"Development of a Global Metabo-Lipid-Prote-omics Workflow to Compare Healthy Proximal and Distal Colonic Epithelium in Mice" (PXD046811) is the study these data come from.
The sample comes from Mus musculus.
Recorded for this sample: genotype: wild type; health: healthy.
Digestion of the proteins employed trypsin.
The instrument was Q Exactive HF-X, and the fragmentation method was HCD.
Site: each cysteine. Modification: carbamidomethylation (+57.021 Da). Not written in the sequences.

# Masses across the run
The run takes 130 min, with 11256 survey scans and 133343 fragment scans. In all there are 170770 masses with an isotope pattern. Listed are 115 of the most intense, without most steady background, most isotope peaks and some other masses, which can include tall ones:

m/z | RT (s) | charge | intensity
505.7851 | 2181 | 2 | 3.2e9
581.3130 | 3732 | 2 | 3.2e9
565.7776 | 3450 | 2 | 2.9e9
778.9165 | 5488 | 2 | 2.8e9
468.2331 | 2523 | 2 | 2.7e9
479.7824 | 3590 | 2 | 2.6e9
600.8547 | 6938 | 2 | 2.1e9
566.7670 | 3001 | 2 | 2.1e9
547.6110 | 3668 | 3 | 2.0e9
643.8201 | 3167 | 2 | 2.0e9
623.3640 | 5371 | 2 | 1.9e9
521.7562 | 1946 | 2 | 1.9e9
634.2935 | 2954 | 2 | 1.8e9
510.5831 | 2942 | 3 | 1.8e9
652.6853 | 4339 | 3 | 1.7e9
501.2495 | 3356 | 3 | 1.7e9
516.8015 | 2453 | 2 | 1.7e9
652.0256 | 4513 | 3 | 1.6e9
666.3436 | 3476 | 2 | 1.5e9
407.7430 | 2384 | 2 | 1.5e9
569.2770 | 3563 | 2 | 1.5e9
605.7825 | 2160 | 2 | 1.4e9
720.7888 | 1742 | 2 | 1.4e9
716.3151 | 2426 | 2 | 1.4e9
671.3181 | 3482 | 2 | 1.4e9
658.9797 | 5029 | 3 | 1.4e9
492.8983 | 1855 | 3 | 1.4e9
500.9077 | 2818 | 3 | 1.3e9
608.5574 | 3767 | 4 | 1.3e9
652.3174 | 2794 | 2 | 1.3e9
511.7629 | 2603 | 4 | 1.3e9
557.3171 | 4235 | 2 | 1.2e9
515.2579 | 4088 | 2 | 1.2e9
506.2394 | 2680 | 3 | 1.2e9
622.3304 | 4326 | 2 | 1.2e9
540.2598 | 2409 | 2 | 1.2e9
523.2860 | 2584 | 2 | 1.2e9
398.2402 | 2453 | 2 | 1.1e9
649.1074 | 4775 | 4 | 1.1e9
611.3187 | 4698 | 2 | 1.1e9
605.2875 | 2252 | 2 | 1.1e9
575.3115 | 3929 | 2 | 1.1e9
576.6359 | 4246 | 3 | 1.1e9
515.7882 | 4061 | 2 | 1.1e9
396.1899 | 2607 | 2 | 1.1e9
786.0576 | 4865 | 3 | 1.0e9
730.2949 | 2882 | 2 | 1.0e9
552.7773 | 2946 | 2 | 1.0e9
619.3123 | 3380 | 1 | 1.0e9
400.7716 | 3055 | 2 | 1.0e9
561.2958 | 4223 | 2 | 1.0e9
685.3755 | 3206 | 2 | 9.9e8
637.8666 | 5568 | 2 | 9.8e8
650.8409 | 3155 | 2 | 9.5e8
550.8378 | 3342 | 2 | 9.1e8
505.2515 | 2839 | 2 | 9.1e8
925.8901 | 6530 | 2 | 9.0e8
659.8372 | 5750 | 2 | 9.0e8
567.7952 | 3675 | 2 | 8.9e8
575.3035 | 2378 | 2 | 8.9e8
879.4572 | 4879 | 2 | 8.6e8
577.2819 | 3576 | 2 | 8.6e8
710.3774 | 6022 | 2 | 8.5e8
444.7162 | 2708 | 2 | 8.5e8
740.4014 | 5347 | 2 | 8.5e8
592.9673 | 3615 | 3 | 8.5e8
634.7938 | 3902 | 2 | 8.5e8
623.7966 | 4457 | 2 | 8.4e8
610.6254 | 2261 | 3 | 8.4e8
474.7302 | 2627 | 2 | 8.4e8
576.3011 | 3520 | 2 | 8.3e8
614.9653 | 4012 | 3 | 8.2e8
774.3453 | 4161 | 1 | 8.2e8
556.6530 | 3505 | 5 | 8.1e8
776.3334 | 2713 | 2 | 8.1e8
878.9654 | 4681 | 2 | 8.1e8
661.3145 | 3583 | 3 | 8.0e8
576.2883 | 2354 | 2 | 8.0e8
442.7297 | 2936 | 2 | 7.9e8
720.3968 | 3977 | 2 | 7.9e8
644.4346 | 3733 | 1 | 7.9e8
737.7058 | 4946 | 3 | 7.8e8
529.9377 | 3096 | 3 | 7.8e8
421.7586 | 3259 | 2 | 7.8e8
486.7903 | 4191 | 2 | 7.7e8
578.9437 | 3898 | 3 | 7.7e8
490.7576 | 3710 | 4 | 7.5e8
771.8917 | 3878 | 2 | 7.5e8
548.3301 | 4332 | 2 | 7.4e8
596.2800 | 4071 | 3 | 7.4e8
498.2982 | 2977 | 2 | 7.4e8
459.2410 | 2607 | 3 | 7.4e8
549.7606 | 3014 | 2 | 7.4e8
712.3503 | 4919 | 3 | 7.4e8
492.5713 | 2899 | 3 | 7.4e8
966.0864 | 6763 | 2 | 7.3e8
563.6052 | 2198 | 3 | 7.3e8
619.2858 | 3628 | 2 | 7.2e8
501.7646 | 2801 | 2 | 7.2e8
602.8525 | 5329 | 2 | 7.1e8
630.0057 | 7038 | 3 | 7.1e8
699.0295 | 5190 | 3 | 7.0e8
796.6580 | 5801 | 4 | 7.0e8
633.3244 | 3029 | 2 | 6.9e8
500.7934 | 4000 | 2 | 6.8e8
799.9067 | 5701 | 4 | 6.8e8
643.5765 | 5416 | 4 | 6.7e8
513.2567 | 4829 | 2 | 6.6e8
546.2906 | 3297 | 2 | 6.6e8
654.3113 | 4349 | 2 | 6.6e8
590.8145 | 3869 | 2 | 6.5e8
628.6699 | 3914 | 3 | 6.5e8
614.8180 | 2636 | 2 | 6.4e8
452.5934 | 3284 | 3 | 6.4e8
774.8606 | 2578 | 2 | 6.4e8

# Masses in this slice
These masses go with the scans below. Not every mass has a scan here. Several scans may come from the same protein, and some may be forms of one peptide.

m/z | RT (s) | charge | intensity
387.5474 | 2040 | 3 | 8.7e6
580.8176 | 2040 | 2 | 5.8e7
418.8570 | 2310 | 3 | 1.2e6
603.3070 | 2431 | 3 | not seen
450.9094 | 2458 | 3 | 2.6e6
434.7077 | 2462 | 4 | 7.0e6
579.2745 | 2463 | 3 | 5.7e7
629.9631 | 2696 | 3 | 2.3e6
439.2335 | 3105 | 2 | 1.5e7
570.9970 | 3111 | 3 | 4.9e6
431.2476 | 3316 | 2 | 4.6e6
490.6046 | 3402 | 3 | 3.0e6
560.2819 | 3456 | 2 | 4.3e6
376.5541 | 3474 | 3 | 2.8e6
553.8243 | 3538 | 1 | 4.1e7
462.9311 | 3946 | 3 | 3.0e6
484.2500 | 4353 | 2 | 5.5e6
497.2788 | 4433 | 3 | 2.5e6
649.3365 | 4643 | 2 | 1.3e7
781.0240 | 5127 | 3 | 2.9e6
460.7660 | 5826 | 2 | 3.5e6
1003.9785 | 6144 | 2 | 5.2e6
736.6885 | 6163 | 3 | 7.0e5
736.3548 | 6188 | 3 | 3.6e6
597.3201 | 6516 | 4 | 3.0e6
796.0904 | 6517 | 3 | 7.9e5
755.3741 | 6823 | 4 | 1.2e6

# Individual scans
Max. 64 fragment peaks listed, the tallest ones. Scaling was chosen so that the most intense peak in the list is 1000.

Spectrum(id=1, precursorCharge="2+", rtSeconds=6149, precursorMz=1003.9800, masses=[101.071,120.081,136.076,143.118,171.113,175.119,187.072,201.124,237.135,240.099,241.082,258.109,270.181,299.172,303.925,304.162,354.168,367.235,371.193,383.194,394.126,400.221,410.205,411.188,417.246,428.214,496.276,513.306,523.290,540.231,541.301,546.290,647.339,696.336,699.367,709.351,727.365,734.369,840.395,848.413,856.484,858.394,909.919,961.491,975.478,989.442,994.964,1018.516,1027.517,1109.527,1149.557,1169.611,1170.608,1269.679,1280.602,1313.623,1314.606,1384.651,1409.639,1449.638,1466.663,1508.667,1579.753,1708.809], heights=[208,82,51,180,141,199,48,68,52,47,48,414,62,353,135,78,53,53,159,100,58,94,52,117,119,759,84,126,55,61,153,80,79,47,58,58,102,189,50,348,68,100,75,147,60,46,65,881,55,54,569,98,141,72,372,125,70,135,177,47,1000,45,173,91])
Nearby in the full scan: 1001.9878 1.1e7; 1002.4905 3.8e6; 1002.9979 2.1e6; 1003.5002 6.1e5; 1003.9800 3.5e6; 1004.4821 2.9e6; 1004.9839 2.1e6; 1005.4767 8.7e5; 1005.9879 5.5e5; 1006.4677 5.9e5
ID: GIQEIGEMMGLNSTELER
Match probability: 99%
Assignments: 101.071 Q immonium | 143.118 a2 | 171.113 b2 | 175.119 y1 | 187.072 int. GE | 240.099 int. QE-H2O | 258.109 int. QE | 299.172 b3 | 304.162 y2 | 371.193 int. IQE | 400.221 y3-NH3 | 410.205 b4-H2O | 411.188 b4-NH3 | 417.246 y3 | 428.214 b4 | 513.306 a5 | 523.290 b5-H2O | 541.301 b5 | 546.290 y4 | 647.339 y5 | 699.367 a7 | 709.351 b7-H2O | 727.365 b7 | 734.369 y6 | 840.395 b8-H2O | 848.413 y7 | 858.394 b8 | 909.919 y16-H2O++ | 961.491 y8 | 975.478 y17++ | 989.442 b9 | 994.964 parent-H2O++ | 1018.516 y9 | 1149.557 y10 | 1280.602 y11 | 1409.639 y12 | 1449.638 y13-NH3 | 1466.663 y13 | 1579.753 y14 | 1708.809 y15

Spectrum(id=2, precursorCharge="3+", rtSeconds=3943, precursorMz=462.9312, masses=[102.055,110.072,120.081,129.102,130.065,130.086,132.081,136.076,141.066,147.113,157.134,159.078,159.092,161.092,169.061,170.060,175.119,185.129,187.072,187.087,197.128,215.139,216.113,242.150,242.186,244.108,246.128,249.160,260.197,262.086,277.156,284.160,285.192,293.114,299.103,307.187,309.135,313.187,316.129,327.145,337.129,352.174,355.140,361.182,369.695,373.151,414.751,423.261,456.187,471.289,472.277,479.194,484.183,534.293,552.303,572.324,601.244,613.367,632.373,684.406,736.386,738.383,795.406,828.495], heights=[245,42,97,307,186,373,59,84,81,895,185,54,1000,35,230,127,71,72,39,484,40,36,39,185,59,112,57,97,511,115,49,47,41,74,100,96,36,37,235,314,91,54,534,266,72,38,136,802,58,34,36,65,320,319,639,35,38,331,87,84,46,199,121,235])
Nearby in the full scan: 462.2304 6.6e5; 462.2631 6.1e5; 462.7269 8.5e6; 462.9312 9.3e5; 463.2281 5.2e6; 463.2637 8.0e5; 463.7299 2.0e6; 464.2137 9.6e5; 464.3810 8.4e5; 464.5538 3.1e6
ID: ALTCIPVSELKR
Match probability: 90%
Assignments: 102.055 E immonium | 157.134 a2 | 175.119 y1 | 185.129 b2 | 414.751 y7++ | 471.289 y8++ | 632.373 y5 | 828.495 y7
Probably mixed in: EGWEYLK (2+), giving 147.113 y1 | 187.072 b2 | 260.197 y2 | 373.151 b3 | 423.261 y3 | 552.303 y4 | 738.383 y5 | 795.406 y6

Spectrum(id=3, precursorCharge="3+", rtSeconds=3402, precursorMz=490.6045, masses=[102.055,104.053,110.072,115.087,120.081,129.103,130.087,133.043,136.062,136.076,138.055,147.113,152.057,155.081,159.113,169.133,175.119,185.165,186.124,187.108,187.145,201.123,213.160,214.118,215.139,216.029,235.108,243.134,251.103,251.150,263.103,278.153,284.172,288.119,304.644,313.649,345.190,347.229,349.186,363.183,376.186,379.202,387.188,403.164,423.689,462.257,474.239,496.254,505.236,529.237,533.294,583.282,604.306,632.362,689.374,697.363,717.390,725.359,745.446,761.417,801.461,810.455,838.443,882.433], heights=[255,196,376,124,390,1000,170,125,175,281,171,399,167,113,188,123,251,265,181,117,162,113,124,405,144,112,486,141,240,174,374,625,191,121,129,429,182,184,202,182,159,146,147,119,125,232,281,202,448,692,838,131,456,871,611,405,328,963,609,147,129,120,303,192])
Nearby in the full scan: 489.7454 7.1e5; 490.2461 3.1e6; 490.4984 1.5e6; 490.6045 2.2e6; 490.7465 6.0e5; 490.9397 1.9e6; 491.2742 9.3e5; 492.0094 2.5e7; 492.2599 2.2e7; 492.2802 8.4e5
ID: GREEGPVLVADTVK
Match probability: 99%
Assignments: 102.055 E immonium | 129.103 y1-H2O | 130.087 y1-NH3 | 147.113 y1 | 288.119 int. ADT | 304.644 b6-H2O++ | 313.649 b6++ | 347.229 y3 | 363.183 b7++ | 387.188 int. VADT | 462.257 y4 | 529.237 b5 | 533.294 y5 | 604.306 b12-NH3++ | 632.362 y6 | 697.363 a7 | 725.359 b7 | 745.446 y7 | 838.443 b8

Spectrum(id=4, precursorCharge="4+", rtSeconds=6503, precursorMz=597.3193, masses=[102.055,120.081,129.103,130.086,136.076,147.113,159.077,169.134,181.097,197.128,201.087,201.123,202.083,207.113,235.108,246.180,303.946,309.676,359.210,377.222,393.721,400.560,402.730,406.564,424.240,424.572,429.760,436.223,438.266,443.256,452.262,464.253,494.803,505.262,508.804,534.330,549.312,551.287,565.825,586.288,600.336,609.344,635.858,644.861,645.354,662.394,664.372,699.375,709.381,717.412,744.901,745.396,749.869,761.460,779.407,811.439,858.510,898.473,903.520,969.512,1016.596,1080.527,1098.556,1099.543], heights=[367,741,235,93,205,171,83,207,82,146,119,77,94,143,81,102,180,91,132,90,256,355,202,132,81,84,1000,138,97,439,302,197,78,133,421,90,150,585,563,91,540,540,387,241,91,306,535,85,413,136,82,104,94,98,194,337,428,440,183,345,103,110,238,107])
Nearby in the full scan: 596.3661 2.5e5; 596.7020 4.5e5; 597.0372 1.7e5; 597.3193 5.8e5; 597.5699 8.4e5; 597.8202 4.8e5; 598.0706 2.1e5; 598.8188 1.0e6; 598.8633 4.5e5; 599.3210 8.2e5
ID: RPGGHLVSVLNSAEASFLSSMVK
Match probability: 99%
Assignments: 102.055 E immonium | 120.081 F immonium | 129.103 y1-H2O | 130.086 y1-NH3 | 147.113 y1 | 159.077 int. SA | 201.087 int. AE | 201.123 int. LS | 202.083 int. NS | 207.113 int. SF-CO | 235.108 int. SF | 246.180 y2 | 309.676 b6++ | 359.210 b7++ | 377.222 y3 | 393.721 b8-H2O++ | 402.730 b8++ | 406.564 b12+++ | 443.256 b9-H2O++ | 452.262 b9++ | 464.253 y4 | 505.262 b5 | 508.804 b10++ | 551.287 y5 | 565.825 b11++ | 600.336 b6-H2O | 609.344 b12++ | 635.858 b13-H2O++ | 644.861 b13++ | 664.372 y6 | 709.381 b14++ | 717.412 b7 | 744.901 b15++ | 745.396 b15++ isotope | 779.407 b16-H2O++ | 811.439 y7 | 898.473 y8 | 903.520 b9 | 969.512 y9 | 1016.596 b10 | 1080.527 y10-H2O | 1098.556 y10

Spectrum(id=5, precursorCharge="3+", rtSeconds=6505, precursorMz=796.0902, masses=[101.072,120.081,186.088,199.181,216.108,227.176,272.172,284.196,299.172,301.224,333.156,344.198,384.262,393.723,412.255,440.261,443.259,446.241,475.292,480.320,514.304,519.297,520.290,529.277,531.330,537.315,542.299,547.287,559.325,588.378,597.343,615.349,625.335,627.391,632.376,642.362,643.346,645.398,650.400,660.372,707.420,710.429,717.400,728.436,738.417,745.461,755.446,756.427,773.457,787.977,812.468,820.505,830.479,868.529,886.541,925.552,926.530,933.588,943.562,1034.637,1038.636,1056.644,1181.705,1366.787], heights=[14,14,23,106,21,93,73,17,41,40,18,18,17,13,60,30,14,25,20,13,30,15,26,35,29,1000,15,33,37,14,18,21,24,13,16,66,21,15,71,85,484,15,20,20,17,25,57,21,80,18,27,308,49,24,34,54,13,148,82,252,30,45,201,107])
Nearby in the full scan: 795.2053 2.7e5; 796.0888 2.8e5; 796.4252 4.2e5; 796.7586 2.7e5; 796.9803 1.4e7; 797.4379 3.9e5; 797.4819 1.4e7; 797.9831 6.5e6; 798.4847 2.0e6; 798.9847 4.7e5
ID: RPGGHLVSVLNSAEASFLSSMVK
Match probability: 55%
Not ruled out: AM[+15.9949]TKDNNLLGKFDLTGIPPAPR selected as M+1 - 15%; something unlisted - 30%
More than one peptide fits the precursor and some of the fragments.
Assignments under the best match: 120.081 F immonium | 393.723 b8-H2O++ | 443.259 b9-H2O++ | 446.241 y4-H2O

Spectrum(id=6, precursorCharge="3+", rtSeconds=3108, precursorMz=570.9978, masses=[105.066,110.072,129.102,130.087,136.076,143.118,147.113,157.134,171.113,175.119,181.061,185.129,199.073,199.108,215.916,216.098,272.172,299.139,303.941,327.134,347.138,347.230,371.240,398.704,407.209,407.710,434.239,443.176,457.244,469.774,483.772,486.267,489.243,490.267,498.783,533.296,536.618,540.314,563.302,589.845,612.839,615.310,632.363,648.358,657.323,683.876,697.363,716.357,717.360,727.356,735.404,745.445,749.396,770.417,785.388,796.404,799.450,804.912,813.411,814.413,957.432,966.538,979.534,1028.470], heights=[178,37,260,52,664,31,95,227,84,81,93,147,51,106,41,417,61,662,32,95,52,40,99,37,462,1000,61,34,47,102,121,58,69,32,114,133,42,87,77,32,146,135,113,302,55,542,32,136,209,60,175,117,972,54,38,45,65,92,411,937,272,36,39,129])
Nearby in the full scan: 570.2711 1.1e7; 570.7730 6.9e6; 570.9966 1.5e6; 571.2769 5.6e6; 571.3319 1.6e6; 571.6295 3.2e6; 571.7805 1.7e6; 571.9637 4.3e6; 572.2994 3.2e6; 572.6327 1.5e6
Relative to scan 3, this peptide measures about 241.18 Da heavier. Recurring here: scan 3's y1, y3, y5, y6 and y7. Moved by the same mass, divided by the ion's charge: scan 3's b5 to 770.417 (b7 here), b6++ to 434.239 (b8++ here), b7 to 966.538 (b9 here), b7++ to 483.772 (b9++ here).
ID: LKGREEGPVLVADTVK
Match probability: 90%
Assignments: 129.102 y1-H2O | 130.087 y1-NH3 | 147.113 y1 | 347.230 y3 | 434.239 b8++ | 483.772 b9++ | 533.296 y5 | 540.314 b10++ | 589.845 b11++ | 632.363 y6 | 735.404 y14++ | 745.445 y7 | 770.417 b7 | 799.450 y15++ | 966.538 b9

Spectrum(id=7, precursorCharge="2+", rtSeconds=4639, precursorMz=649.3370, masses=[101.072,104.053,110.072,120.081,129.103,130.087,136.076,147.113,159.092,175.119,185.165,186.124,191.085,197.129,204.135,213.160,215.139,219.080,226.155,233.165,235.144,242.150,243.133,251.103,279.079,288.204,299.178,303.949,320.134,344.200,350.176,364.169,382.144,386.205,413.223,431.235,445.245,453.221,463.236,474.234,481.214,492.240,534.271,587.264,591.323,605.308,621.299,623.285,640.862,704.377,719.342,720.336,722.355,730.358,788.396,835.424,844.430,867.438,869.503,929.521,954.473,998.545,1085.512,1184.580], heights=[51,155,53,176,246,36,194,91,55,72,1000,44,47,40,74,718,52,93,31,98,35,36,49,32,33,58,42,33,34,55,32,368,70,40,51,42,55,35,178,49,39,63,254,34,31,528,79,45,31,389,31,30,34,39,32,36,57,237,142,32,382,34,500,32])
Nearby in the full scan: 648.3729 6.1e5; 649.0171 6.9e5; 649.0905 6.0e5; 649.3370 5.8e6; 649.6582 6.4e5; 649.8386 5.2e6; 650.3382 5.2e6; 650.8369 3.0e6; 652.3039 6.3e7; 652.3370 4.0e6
ID: LVMSYVAAVCGK
Match probability: 99%
Assignments: 104.053 M immonium | 129.103 y1-H2O | 130.087 y1-NH3 | 136.076 Y immonium | 147.113 y1 | 185.165 a2 | 186.124 y2-H2O | 191.085 int. MS-CO | 204.135 y2 | 213.160 b2 | 219.080 int. MS | 242.150 int. VAA | 251.103 int. SY | 344.200 b3 | 364.169 y3 | 382.144 int. MSY | 413.223 b4-H2O | 431.235 b4 | 463.236 y4 | 481.214 int. VMSY | 534.271 y5 | 605.308 y6 | 704.377 y7 | 867.438 y8 | 954.473 y9 | 1085.512 y10 | 1184.580 y11

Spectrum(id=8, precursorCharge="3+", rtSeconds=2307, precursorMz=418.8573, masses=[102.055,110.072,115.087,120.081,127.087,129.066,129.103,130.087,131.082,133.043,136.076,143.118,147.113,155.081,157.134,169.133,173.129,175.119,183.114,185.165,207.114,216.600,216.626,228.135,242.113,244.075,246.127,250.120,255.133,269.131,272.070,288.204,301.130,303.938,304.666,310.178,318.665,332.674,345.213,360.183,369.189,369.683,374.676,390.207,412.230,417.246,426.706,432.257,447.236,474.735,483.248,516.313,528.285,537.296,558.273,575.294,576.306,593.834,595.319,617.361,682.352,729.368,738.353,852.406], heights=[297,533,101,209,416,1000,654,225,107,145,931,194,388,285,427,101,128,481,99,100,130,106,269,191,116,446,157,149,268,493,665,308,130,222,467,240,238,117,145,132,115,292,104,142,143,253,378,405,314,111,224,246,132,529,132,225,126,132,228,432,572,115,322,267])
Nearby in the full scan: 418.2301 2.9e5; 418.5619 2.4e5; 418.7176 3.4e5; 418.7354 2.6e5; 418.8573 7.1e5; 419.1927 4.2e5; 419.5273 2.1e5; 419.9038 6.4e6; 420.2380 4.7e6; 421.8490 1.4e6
ID: ECLNYQHYK
Match probability: 99%
Assignments: 102.055 a1 | 110.072 H immonium | 129.103 y1-H2O | 130.087 y1-NH3 | 133.043 C(cam) immonium | 136.076 Y immonium | 147.113 y1 | 272.070 b2-H2O | 310.178 y2 | 369.683 y5++ | 426.706 y6++ | 447.236 y3 | 474.735 y7-NH3++ | 483.248 y7++ | 558.273 y4-NH3 | 575.294 y4 | 738.353 y5 | 852.406 y6

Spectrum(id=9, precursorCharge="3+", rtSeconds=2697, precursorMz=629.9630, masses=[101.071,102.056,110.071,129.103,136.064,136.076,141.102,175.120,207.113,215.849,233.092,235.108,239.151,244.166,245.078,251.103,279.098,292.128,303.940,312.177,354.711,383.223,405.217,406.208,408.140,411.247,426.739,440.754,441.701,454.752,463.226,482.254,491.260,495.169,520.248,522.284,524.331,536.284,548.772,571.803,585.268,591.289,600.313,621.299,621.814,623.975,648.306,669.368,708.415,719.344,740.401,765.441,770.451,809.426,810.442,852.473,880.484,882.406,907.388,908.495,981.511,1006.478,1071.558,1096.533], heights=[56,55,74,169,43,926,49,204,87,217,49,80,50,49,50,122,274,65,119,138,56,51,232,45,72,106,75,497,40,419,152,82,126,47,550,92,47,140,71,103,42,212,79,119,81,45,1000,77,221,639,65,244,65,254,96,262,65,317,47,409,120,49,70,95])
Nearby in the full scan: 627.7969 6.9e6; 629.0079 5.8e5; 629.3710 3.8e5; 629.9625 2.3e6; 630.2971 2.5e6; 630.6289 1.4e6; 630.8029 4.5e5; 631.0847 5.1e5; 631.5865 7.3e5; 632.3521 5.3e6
ID: VRPASSAAS[+79.9663]VYAGAGGSGSR
Match probability: 95%
Assignments: 136.076 Y immonium | 175.120 y1 | 207.113 int. YA-CO | 235.108 int. YA | 239.151 b2-NH3 | 292.128 int. YAG | 405.217 b9-H3PO4++ | 406.208 y4 | 441.701 y10++ | 454.752 b10-H3PO4++ | 463.226 y5 | 520.248 y6 | 536.284 b11-H3PO4++ | 571.803 b12-H3PO4++ | 585.268 b11++ | 591.289 y7 | 600.313 b13-H3PO4++ | 648.306 y8 | 669.368 b7 | 719.344 y9 | 740.401 b8 | 809.426 b9-H3PO4 | 882.406 y10 | 907.388 b9 | 908.495 b10-H3PO4 | 1006.478 b10 | 1071.558 b11-H3PO4

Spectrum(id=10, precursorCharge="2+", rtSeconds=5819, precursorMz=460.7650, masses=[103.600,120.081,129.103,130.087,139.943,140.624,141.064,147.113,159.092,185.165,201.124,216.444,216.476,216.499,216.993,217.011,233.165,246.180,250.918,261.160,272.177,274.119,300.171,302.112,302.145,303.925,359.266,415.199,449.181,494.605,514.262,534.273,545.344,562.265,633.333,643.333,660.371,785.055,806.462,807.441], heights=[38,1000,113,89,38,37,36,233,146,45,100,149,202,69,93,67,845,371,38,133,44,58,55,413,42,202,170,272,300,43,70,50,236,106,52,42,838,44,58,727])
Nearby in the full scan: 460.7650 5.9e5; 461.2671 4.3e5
ID: LFDWIVK
Match probability: 99%
Assignments: 120.081 F immonium | 129.103 y1-H2O | 130.087 y1-NH3 | 147.113 y1 | 159.092 W immonium | 233.165 a2 | 246.180 y2 | 261.160 b2 | 272.177 int. WI-CO | 274.119 int. DW-CO | 300.171 int. WI | 302.112 int. DW | 359.266 y3 | 415.199 int. DWI | 449.181 int. FDW | 514.262 int. DWIV | 534.273 a4 | 545.344 y4 | 562.265 b4 | 660.371 y5 | 807.441 y6

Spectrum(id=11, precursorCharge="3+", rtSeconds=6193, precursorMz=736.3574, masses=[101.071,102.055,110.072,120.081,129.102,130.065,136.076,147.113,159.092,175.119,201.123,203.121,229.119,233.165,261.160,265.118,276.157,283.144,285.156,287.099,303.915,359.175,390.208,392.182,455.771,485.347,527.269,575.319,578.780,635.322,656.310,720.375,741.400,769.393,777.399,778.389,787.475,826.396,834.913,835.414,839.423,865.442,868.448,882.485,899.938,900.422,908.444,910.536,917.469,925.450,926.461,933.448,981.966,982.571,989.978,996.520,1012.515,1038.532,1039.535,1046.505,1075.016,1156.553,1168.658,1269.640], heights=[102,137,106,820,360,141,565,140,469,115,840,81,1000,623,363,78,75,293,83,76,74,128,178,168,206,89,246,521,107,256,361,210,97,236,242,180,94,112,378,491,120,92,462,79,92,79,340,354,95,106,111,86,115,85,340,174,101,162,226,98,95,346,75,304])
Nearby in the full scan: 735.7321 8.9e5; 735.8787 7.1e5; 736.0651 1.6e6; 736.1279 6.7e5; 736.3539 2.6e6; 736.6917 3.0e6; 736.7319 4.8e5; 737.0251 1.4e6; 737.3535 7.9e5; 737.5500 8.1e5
ID: VEYFDNGIICNLIEHSQR
Match probability: 99%
Assignments: 101.071 Q immonium | 102.055 E immonium | 110.072 H immonium | 120.081 F immonium | 136.076 Y immonium | 175.119 y1 | 201.123 a2 | 229.119 b2 | 285.156 int. NGI | 287.099 int. DNG | 390.208 y3 | 392.182 b3 | 527.269 y4 | 578.780 y9++ | 635.322 y10++ | 656.310 y5 | 720.375 y12++ | 769.393 y6 | 777.399 y13++ | 826.396 y14-NH3++ | 834.913 y14++ | 835.414 y14++ isotope | 882.485 y7 | 899.938 y15-NH3++ | 900.422 b15-H2O++ | 908.444 y15++ | 989.978 y16++ | 996.520 y8 | 1156.553 y9 | 1269.640 y10

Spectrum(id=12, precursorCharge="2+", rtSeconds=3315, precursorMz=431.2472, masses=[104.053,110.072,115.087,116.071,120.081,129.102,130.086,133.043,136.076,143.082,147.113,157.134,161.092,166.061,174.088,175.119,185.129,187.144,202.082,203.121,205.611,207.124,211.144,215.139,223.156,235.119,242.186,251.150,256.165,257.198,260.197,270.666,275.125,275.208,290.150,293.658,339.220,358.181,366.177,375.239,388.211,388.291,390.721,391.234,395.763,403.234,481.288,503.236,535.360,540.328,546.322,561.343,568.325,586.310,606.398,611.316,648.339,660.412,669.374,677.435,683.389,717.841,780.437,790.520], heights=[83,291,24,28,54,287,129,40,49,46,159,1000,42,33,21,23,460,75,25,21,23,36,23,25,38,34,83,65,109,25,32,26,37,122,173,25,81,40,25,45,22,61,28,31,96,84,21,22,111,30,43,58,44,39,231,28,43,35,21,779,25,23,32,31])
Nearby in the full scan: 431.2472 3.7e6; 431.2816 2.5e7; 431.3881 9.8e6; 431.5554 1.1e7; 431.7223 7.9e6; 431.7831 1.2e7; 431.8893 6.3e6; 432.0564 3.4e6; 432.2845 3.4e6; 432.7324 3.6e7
ID: NSVAVLMK
Match probability: 85%
Not ruled out: something unlisted - 15%
Assignments: 104.053 M immonium | 129.102 y1-H2O | 130.086 y1-NH3 | 147.113 y1 | 174.088 a2 | 202.082 b2 | 391.234 y3 | 561.343 y5 | 660.412 y6
Probably mixed in: ALAAFLKK (2+), giving 185.129 b2 | 256.165 b3 | 275.208 y2 | 388.291 y3 | 535.360 y4 | 606.398 y5 | 677.435 y6 | 790.520 y7

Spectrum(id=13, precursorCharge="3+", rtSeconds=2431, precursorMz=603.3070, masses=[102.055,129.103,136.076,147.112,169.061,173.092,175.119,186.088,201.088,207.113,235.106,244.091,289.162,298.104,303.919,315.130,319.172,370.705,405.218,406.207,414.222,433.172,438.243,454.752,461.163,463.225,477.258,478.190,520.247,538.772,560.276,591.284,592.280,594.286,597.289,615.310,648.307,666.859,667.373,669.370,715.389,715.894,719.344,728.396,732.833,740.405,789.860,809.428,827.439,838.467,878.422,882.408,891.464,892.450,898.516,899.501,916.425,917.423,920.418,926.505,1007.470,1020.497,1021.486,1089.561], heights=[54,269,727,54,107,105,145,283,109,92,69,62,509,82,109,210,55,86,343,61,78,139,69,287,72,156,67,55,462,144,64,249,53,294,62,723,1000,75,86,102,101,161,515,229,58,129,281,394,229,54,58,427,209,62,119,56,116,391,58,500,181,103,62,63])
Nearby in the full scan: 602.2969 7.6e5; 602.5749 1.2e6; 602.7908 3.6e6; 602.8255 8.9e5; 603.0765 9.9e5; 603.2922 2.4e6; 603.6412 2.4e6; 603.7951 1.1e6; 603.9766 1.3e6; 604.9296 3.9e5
Against scan 9, the neutral mass is about 79.97 Da lighter. Shared peaks include that scan's y1, y4, y5, y6, y7, y8, y9 and y10. Moved by the same mass: that scan's b9 to 827.439, b10 to 926.505.
ID: VRPASSAASVYAGAGGSGSR
Match probability: 99%
Assignments: 136.076 Y immonium | 175.119 y1 | 186.088 int. GAG | 207.113 int. YA-CO | 235.106 int. YA | 319.172 y3 | 370.705 b8++ | 405.218 b9-H2O++ | 406.207 y4 | 414.222 b9++ | 454.752 b10-H2O++ | 463.225 y5 | 520.247 y6 | 591.284 y7 | 648.307 y8 | 669.370 b7 | 719.344 y9 | 740.405 b8 | 809.428 b9-H2O | 827.439 b9 | 882.408 y10 | 898.516 a10 | 926.505 b10 | 1089.561 b11

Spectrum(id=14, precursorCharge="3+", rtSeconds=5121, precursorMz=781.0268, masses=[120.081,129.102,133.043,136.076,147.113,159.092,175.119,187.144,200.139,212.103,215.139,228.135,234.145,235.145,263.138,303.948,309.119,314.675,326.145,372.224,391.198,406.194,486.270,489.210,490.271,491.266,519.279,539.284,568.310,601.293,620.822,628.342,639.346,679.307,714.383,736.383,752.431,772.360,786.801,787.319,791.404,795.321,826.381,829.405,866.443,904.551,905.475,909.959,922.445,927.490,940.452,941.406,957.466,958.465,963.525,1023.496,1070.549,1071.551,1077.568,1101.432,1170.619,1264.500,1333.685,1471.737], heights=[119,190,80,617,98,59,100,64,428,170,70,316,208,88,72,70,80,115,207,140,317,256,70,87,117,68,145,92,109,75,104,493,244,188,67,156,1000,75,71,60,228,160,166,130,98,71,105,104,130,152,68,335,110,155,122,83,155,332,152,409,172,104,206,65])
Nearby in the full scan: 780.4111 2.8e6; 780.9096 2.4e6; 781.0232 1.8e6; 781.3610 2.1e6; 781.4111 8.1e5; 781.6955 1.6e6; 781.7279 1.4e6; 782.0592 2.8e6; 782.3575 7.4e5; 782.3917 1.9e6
ID: KGPDGLALPNNYCDFCLGDSK
Match probability: 99%
Assignments: 120.081 F immonium | 129.102 y1-H2O | 133.043 C(cam) immonium | 136.076 Y immonium | 147.113 y1 | 212.103 int. PN | 234.145 y2 | 326.145 int. PNN | 406.194 y4 | 489.210 int. PNNY | 519.279 y5 | 539.284 b11++ | 568.310 b6 | 620.822 b12++ | 639.346 b7 | 679.307 y6 | 752.431 b8 | 786.801 y13-NH3++ | 795.321 y13++ | 826.381 y7 | 941.406 y8 | 963.525 b10 | 1077.568 b11 | 1101.432 y9 | 1264.500 y10
Probably mixed in: NIYVLQDLDNPGAK (2+), giving 228.135 b2 | 372.224 y4 | 391.198 b3 | 486.270 y5 | 601.293 y6 | 714.383 y7 | 829.405 y8 | 957.466 y9 | 1070.549 y10

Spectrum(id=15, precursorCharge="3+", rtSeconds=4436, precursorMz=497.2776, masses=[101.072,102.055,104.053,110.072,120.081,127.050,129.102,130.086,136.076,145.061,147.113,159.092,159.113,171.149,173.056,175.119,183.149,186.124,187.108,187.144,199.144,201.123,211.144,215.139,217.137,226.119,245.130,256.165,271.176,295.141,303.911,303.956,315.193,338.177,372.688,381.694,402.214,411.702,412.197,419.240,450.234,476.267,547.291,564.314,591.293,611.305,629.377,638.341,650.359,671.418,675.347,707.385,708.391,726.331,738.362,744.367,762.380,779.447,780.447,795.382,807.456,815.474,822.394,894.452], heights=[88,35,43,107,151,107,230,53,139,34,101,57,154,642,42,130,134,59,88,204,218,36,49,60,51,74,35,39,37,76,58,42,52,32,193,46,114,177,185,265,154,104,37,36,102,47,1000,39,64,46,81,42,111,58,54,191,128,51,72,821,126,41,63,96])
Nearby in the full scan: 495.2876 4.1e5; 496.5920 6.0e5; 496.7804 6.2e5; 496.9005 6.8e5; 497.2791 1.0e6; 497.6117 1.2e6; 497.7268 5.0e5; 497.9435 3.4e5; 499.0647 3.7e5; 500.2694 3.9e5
ID: KASYPQSVPIPFR
Match probability: 99%
Assignments: 101.072 Q immonium | 120.081 F immonium | 136.076 Y immonium | 175.119 y1 | 315.193 y5++ | 338.177 b6++ | 372.688 b7-H2O++ | 381.694 b7++ | 402.214 y3-NH3 | 419.240 y3 | 450.234 b4 | 547.291 b5 | 629.377 y5 | 675.347 b6 | 744.367 b7-H2O | 762.380 b7 | 815.474 y7
Probably mixed in: VVGFDAVMR (2+), giving 199.144 b2 | 256.165 b3 | 476.267 y4 | 591.293 y5 | 738.362 y6 | 795.382 y7 | 894.452 y8

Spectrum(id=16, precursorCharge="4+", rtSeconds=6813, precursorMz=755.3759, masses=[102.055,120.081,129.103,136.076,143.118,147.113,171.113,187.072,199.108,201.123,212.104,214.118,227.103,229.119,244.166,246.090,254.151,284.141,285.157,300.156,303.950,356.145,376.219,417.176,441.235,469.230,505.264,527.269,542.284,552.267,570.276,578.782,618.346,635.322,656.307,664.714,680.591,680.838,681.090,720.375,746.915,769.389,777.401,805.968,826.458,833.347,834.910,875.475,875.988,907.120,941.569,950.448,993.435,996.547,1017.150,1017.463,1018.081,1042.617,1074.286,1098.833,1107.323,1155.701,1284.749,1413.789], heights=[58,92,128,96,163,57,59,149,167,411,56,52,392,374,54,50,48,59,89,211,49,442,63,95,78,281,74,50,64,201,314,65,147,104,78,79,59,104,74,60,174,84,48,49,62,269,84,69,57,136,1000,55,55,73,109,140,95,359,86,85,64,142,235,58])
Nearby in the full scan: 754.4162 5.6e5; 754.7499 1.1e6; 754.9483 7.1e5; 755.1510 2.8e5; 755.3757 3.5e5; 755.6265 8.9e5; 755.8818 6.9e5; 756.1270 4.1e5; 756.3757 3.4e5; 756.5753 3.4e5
Against scan 11, this peptide measures about 811.42 Da heavier. Recurring here: that scan's y4, y5, y6, y9++, y10++, y12++, y13++ and y14++.
ID: EGIPWTKVEYFDNGIICNLIEHSQR
Match probability: 90%
Assignments: 102.055 a1 | 120.081 F immonium | 136.076 Y immonium | 187.072 b2 | 300.156 b3 | 527.269 y4 | 570.276 y9-NH3++ | 578.782 y9++ | 635.322 y10++ | 656.307 y5 | 680.591 y22++++ | 680.838 y22++++ isotope | 681.090 y22++++ 2nd isotope | 720.375 y12++ | 769.389 y6 | 777.401 y13++ | 834.910 y14++ | 907.120 y22+++

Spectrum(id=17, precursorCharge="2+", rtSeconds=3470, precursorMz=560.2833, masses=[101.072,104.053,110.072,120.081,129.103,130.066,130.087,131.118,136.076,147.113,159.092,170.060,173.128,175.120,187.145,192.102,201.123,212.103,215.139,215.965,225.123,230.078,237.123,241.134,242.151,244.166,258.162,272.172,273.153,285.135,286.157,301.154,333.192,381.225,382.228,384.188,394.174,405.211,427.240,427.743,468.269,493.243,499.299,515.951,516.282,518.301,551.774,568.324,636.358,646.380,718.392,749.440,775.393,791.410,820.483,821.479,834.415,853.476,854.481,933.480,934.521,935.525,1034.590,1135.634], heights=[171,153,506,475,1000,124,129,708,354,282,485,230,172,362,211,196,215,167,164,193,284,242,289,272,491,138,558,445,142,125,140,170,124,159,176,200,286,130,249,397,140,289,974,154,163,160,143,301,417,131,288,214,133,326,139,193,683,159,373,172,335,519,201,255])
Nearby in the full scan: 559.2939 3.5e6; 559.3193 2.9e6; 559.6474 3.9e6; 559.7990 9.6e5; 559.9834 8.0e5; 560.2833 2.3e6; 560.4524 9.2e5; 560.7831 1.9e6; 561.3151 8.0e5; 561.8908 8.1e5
ID: WVNNIVCSK
Match probability: 99%
Assignments: 129.103 y1-H2O | 130.087 y1-NH3 | 147.113 y1 | 159.092 W immonium | 258.162 a2 | 286.157 b2 | 394.174 y3 | 493.243 y4 | 551.774 parent-NH3++ | 834.415 y7 | 933.480 y8
Probably mixed in: LQGSGVTVNALHPGVAR (3+), giving 175.120 y1 | 242.151 b2 | 499.299 y5 | 636.358 y6 | 749.440 y7 | 820.483 y8 | 934.521 y9

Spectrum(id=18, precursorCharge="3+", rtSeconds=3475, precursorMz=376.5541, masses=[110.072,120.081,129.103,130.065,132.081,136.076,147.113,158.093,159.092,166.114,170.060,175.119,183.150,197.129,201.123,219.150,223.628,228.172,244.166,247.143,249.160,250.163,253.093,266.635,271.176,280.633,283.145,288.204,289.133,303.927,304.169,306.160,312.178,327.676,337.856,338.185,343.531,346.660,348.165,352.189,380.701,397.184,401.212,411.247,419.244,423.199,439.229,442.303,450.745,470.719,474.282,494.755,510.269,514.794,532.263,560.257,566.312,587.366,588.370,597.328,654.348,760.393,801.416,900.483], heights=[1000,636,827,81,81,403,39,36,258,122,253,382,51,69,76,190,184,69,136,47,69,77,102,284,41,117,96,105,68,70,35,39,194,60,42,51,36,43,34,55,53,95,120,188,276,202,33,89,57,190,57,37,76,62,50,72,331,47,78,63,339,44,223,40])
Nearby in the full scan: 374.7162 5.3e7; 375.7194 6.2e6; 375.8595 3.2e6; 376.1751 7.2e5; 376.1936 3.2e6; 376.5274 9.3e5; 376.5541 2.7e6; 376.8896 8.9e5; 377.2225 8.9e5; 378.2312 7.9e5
ID: VKVFGWVHR
Match probability: 99%
Assignments: 110.072 H immonium | 120.081 F immonium | 158.093 y1-NH3 | 159.092 W immonium | 175.119 y1 | 228.172 b2 | 312.178 y2 | 327.676 y5++ | 343.531 y8+++ | 401.212 y6++ | 411.247 y3 | 450.745 y7++ | 514.794 y8++ | 597.328 y4 | 654.348 y5 | 801.416 y6 | 900.483 y7
Probably mixed in: HDLGHFMLR (3+), giving 253.093 b2 | 288.204 y2 | 419.244 y3 | 423.199 b4 | 560.257 b5 | 566.312 y4 | 760.393 y6

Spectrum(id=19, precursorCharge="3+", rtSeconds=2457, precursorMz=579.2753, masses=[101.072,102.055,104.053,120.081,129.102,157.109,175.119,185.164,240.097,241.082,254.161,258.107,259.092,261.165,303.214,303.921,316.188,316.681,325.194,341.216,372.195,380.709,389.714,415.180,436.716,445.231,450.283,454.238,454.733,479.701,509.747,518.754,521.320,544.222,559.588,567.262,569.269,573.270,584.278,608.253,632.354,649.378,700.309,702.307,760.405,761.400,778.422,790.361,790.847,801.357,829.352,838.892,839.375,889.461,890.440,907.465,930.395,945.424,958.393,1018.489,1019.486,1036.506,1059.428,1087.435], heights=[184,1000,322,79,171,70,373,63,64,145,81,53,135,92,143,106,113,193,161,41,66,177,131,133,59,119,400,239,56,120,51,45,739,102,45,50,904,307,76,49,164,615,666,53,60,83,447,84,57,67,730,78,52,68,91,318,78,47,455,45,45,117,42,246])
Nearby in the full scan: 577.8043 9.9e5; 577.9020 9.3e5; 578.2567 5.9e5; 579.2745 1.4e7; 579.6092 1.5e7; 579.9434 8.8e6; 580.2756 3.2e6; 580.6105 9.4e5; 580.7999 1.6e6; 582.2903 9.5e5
ID: RPAEDMEEEQAFKR
Match probability: 99%
Assignments: 101.072 Q immonium | 102.055 E immonium | 104.053 M immonium | 120.081 F immonium | 157.109 y1-H2O | 175.119 y1 | 240.097 int. EQ-H2O | 241.082 int. EE-H2O | 254.161 b2 | 258.107 int. EQ | 259.092 int. EE | 261.165 y4++ | 303.214 y2 | 316.681 y5-NH3++ | 380.709 y6-H2O++ | 389.714 y6++ | 415.180 b7++ | 445.231 y7-H2O++ | 450.283 y3 | 454.238 b4 | 479.701 b8++ | 509.747 y8-H2O++ | 518.754 y8++ | 521.320 y4 | 544.222 b9++ | 569.269 b5 | 573.270 parent-H2O+++ | 584.278 y9++ | 608.253 b10++ | 632.354 y5-NH3 | 649.378 y5 | 700.309 b6 | 760.405 y6-H2O | 761.400 y6-NH3 | 778.422 y6 | 790.361 y13++ | 801.357 a7 | 829.352 b7 | 889.461 y7-H2O | 890.440 y7-NH3 | 907.465 y7 | 930.395 a8 | 958.393 b8 | 1018.489 y8-H2O | 1019.486 y8-NH3 | 1036.506 y8 | 1087.435 b9

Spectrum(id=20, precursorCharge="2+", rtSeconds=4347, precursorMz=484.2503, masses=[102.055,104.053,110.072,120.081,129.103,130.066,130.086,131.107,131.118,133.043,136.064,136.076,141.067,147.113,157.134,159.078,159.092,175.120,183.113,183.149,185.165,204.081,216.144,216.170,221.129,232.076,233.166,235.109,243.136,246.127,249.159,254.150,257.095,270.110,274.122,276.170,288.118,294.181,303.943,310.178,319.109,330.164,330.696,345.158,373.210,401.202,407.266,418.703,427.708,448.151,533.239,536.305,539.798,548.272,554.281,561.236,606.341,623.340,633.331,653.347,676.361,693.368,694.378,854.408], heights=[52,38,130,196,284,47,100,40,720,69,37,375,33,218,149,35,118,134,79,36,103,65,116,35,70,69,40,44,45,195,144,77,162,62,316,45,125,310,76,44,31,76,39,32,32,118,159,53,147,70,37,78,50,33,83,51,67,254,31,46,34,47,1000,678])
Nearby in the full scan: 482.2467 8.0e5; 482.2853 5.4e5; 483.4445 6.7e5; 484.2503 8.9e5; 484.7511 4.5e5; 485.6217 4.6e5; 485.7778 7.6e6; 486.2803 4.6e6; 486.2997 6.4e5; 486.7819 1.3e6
ID: LCASELFK
Match probability: 99%
Assignments: 102.055 E immonium | 120.081 F immonium | 129.103 y1-H2O | 130.086 y1-NH3 | 133.043 C(cam) immonium | 141.067 int. AS-H2O | 147.113 y1 | 159.078 int. AS | 204.081 int. CA-CO | 232.076 int. CA | 243.136 int. EL | 246.127 a2 | 270.110 int. ASE-H2O | 274.122 b2 | 276.170 y2-H2O | 288.118 int. ASE | 294.181 y2 | 319.109 int. CAS | 330.164 int. SEL | 345.158 b3 | 401.202 int. ASEL | 407.266 y3 | 418.703 y7-H2O++ | 427.708 y7++ | 448.151 int. CASE | 533.239 a5 | 536.305 y4 | 561.236 b5 | 623.340 y5 | 676.361 y6-H2O | 694.378 y6 | 854.408 y7

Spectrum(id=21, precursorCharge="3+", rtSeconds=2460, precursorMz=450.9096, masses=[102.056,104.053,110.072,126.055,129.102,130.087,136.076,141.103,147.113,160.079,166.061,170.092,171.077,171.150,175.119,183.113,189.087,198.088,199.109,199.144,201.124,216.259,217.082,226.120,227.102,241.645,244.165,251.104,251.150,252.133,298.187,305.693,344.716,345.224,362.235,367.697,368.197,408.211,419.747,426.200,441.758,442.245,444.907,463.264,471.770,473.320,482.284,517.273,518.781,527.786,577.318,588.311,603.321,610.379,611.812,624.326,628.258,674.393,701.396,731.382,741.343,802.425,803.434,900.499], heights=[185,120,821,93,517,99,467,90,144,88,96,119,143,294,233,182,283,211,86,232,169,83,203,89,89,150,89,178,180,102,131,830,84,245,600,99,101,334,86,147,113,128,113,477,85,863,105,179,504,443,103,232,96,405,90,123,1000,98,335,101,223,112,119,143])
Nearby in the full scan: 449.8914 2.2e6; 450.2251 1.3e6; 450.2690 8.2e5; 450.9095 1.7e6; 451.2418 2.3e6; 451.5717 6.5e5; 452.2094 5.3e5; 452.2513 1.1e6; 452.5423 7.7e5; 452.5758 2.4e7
ID: QS[-18.0106]VESDIHGLRK
Match probability: 75%
Not ruled out: QSVE[-18.0106]SDIHGLRK - 10%; something unlisted - 15%
The peaks do not settle the modification site.
Assignments under the best match: 102.056 E immonium | 110.072 H immonium | 129.102 y1-H2O | 130.087 y1-NH3 | 147.113 y1 | 170.092 a2 | 189.087 int. ES-CO | 198.088 b2 | 217.082 int. ES | 251.150 int. IH | 305.693 y5++ | 362.235 y6++ | 419.747 y7++ | 426.200 b4 | 444.907 parent-H2O+++ | 463.264 y8++ | 473.320 y4 | 518.781 y9-H2O++ | 527.786 y9++ | 577.318 y10++ | 603.321 y11-NH3++ | 610.379 y5 | 628.258 b6 | 741.343 b7

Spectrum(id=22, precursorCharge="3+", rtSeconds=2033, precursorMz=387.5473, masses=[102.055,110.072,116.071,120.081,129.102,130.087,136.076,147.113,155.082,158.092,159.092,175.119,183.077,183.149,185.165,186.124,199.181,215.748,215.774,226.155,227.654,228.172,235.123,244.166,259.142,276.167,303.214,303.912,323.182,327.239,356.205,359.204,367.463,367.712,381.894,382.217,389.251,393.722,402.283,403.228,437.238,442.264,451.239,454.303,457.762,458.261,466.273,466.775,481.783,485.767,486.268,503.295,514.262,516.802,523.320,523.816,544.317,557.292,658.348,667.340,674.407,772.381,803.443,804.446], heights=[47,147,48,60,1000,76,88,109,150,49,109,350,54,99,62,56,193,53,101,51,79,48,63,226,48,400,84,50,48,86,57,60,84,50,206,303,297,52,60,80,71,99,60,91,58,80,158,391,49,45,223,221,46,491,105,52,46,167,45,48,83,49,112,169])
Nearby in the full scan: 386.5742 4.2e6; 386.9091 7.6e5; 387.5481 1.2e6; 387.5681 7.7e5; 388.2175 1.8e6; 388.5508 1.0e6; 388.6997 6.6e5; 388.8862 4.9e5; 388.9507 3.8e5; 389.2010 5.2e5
ID: KVVDDTNITR
Match probability: 99%
Assignments: 158.092 y1-NH3 | 175.119 y1 | 186.124 y3-H2O++ | 228.172 b2 | 259.142 y2-NH3 | 276.167 y2 | 327.239 b3 | 389.251 y3 | 442.264 b4 | 486.268 y4-NH3 | 503.295 y4 | 557.292 b5 | 658.348 b6 | 772.381 b7

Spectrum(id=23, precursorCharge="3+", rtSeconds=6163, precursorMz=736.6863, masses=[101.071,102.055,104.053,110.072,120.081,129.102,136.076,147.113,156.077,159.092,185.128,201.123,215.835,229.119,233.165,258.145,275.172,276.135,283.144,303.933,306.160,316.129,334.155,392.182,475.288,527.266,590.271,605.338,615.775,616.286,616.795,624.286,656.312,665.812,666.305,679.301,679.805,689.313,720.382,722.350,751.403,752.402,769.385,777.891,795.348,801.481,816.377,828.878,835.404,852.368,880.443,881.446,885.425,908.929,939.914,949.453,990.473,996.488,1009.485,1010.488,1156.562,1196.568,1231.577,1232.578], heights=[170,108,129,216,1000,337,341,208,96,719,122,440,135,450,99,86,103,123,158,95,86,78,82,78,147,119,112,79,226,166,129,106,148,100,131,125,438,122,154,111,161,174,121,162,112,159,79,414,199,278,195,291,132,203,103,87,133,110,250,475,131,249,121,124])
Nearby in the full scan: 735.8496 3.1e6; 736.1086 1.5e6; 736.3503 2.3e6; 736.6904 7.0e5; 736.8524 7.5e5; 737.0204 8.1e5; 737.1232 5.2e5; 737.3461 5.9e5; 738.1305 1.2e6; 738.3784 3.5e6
Compared with scan 11, the neutral mass is about 0.99 Da heavier. Recurring here: that scan's b2, b3, y4, y5, y6, y9 and y12++. Shifted by that mass, divided by the ion's charge: scan 11's y13++ to 777.891, y14++ to 835.404, y15++ to 908.929, y16++ to 990.473.
ID: VEYFDN[+0.9840]GIICNLIEHSQR
Match probability: 98%
Assignments: 101.071 Q immonium | 102.055 E immonium | 110.072 H immonium | 120.081 F immonium | 136.076 Y immonium | 201.123 a2 | 229.119 b2 | 392.182 b3 | 527.266 y4 | 656.312 y5 | 720.382 y12++ | 769.385 y6 | 777.891 y13++ | 835.404 y14++ | 908.929 y15++ | 990.473 y16++ | 1156.562 y9

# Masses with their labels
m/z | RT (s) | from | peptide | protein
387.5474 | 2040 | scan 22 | KVVDDTNITR | Krt18 (or a close relative)
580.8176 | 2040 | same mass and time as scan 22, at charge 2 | KVVDDTNITR | Krt18 (or a close relative)
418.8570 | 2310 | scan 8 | ECLNYQHYK | Hnrnpk
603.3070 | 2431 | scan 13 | VRPASSAASVYAGAGGSGSR | Krt18 (or a close relative)
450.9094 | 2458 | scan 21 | QS[-18.0106]VESDIHGLRK (site uncertain) | Krt18 (or a close relative)
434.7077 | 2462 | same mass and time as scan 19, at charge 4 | RPAEDMEEEQAFKR | Hnrnpk
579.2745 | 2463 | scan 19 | RPAEDMEEEQAFKR | Hnrnpk
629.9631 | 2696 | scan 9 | VRPASSAAS[+79.9663]VYAGAGGSGSR | Krt18 (or a close relative)
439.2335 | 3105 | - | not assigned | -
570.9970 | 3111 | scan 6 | LKGREEGPVLVADTVK | Myo1a
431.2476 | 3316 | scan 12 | NSVAVLMK | Myo1a
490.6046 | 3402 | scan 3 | GREEGPVLVADTVK | Myo1a
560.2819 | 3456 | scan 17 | WVNNIVCSK | Ngly1
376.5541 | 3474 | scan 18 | VKVFGWVHR | Nars1
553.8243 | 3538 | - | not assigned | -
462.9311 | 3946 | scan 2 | ALTCIPVSELKR | Ngly1
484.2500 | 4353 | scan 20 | LCASELFK | Myo1a
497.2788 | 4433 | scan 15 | KASYPQSVPIPFR | Myo1a
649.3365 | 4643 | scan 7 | LVMSYVAAVCGK | Myo1a (or a close relative)
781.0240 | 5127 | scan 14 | KGPDGLALPNNYCDFCLGDSK | Dpf2
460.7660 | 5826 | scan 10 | LFDWIVK | Myo1a
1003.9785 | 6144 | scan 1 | GIQEIGEMMGLNSTELER | Myo1a
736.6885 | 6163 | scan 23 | VEYFDN[+0.9840]GIICNLIEHSQR | Myo1a
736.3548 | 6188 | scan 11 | VEYFDNGIICNLIEHSQR | Myo1a
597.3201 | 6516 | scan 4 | RPGGHLVSVLNSAEASFLSSMVK | Reg3b
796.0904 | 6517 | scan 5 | RPGGHLVSVLNSAEASFLSSMVK (uncertain) | Reg3b, if the peptide is right
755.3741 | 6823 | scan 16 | EGIPWTKVEYFDNGIICNLIEHSQR | Myo1a

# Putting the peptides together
- Scans 1, 3, 6, 7, 10, 11, 12, 15, 16, 20 and 23: 10 peptides of Unconventional myosin-Ia (Myo1a, O88329). These scans cover residues 113-124, 298-315, 353-359, 423-447, 569-576, 848-855, 858-870 and 885-900 of its 1043 residues. 1 of the peptides could also come from a close relative.
- Scans 2 and 17: 2 peptides of Peptide-N(4)-(N-acetyl-beta-glucosaminyl)asparagine amidase (Ngly1, Q9JI78). These scans cover residues 191-202 and 241-249 of its 651 residues.
- Scans 8 and 19: 2 peptides of Heterogeneous nuclear ribonucleoprotein K (Hnrnpk, P61979). These scans cover residues 22-35 and 131-139 of its 463 residues.
- Scans 9, 13, 21 and 22: 3 peptides of Keratin, type I cytoskeletal 18 (Krt18, P05784). These scans cover residues 27-46 and 169-189 of its 423 residues.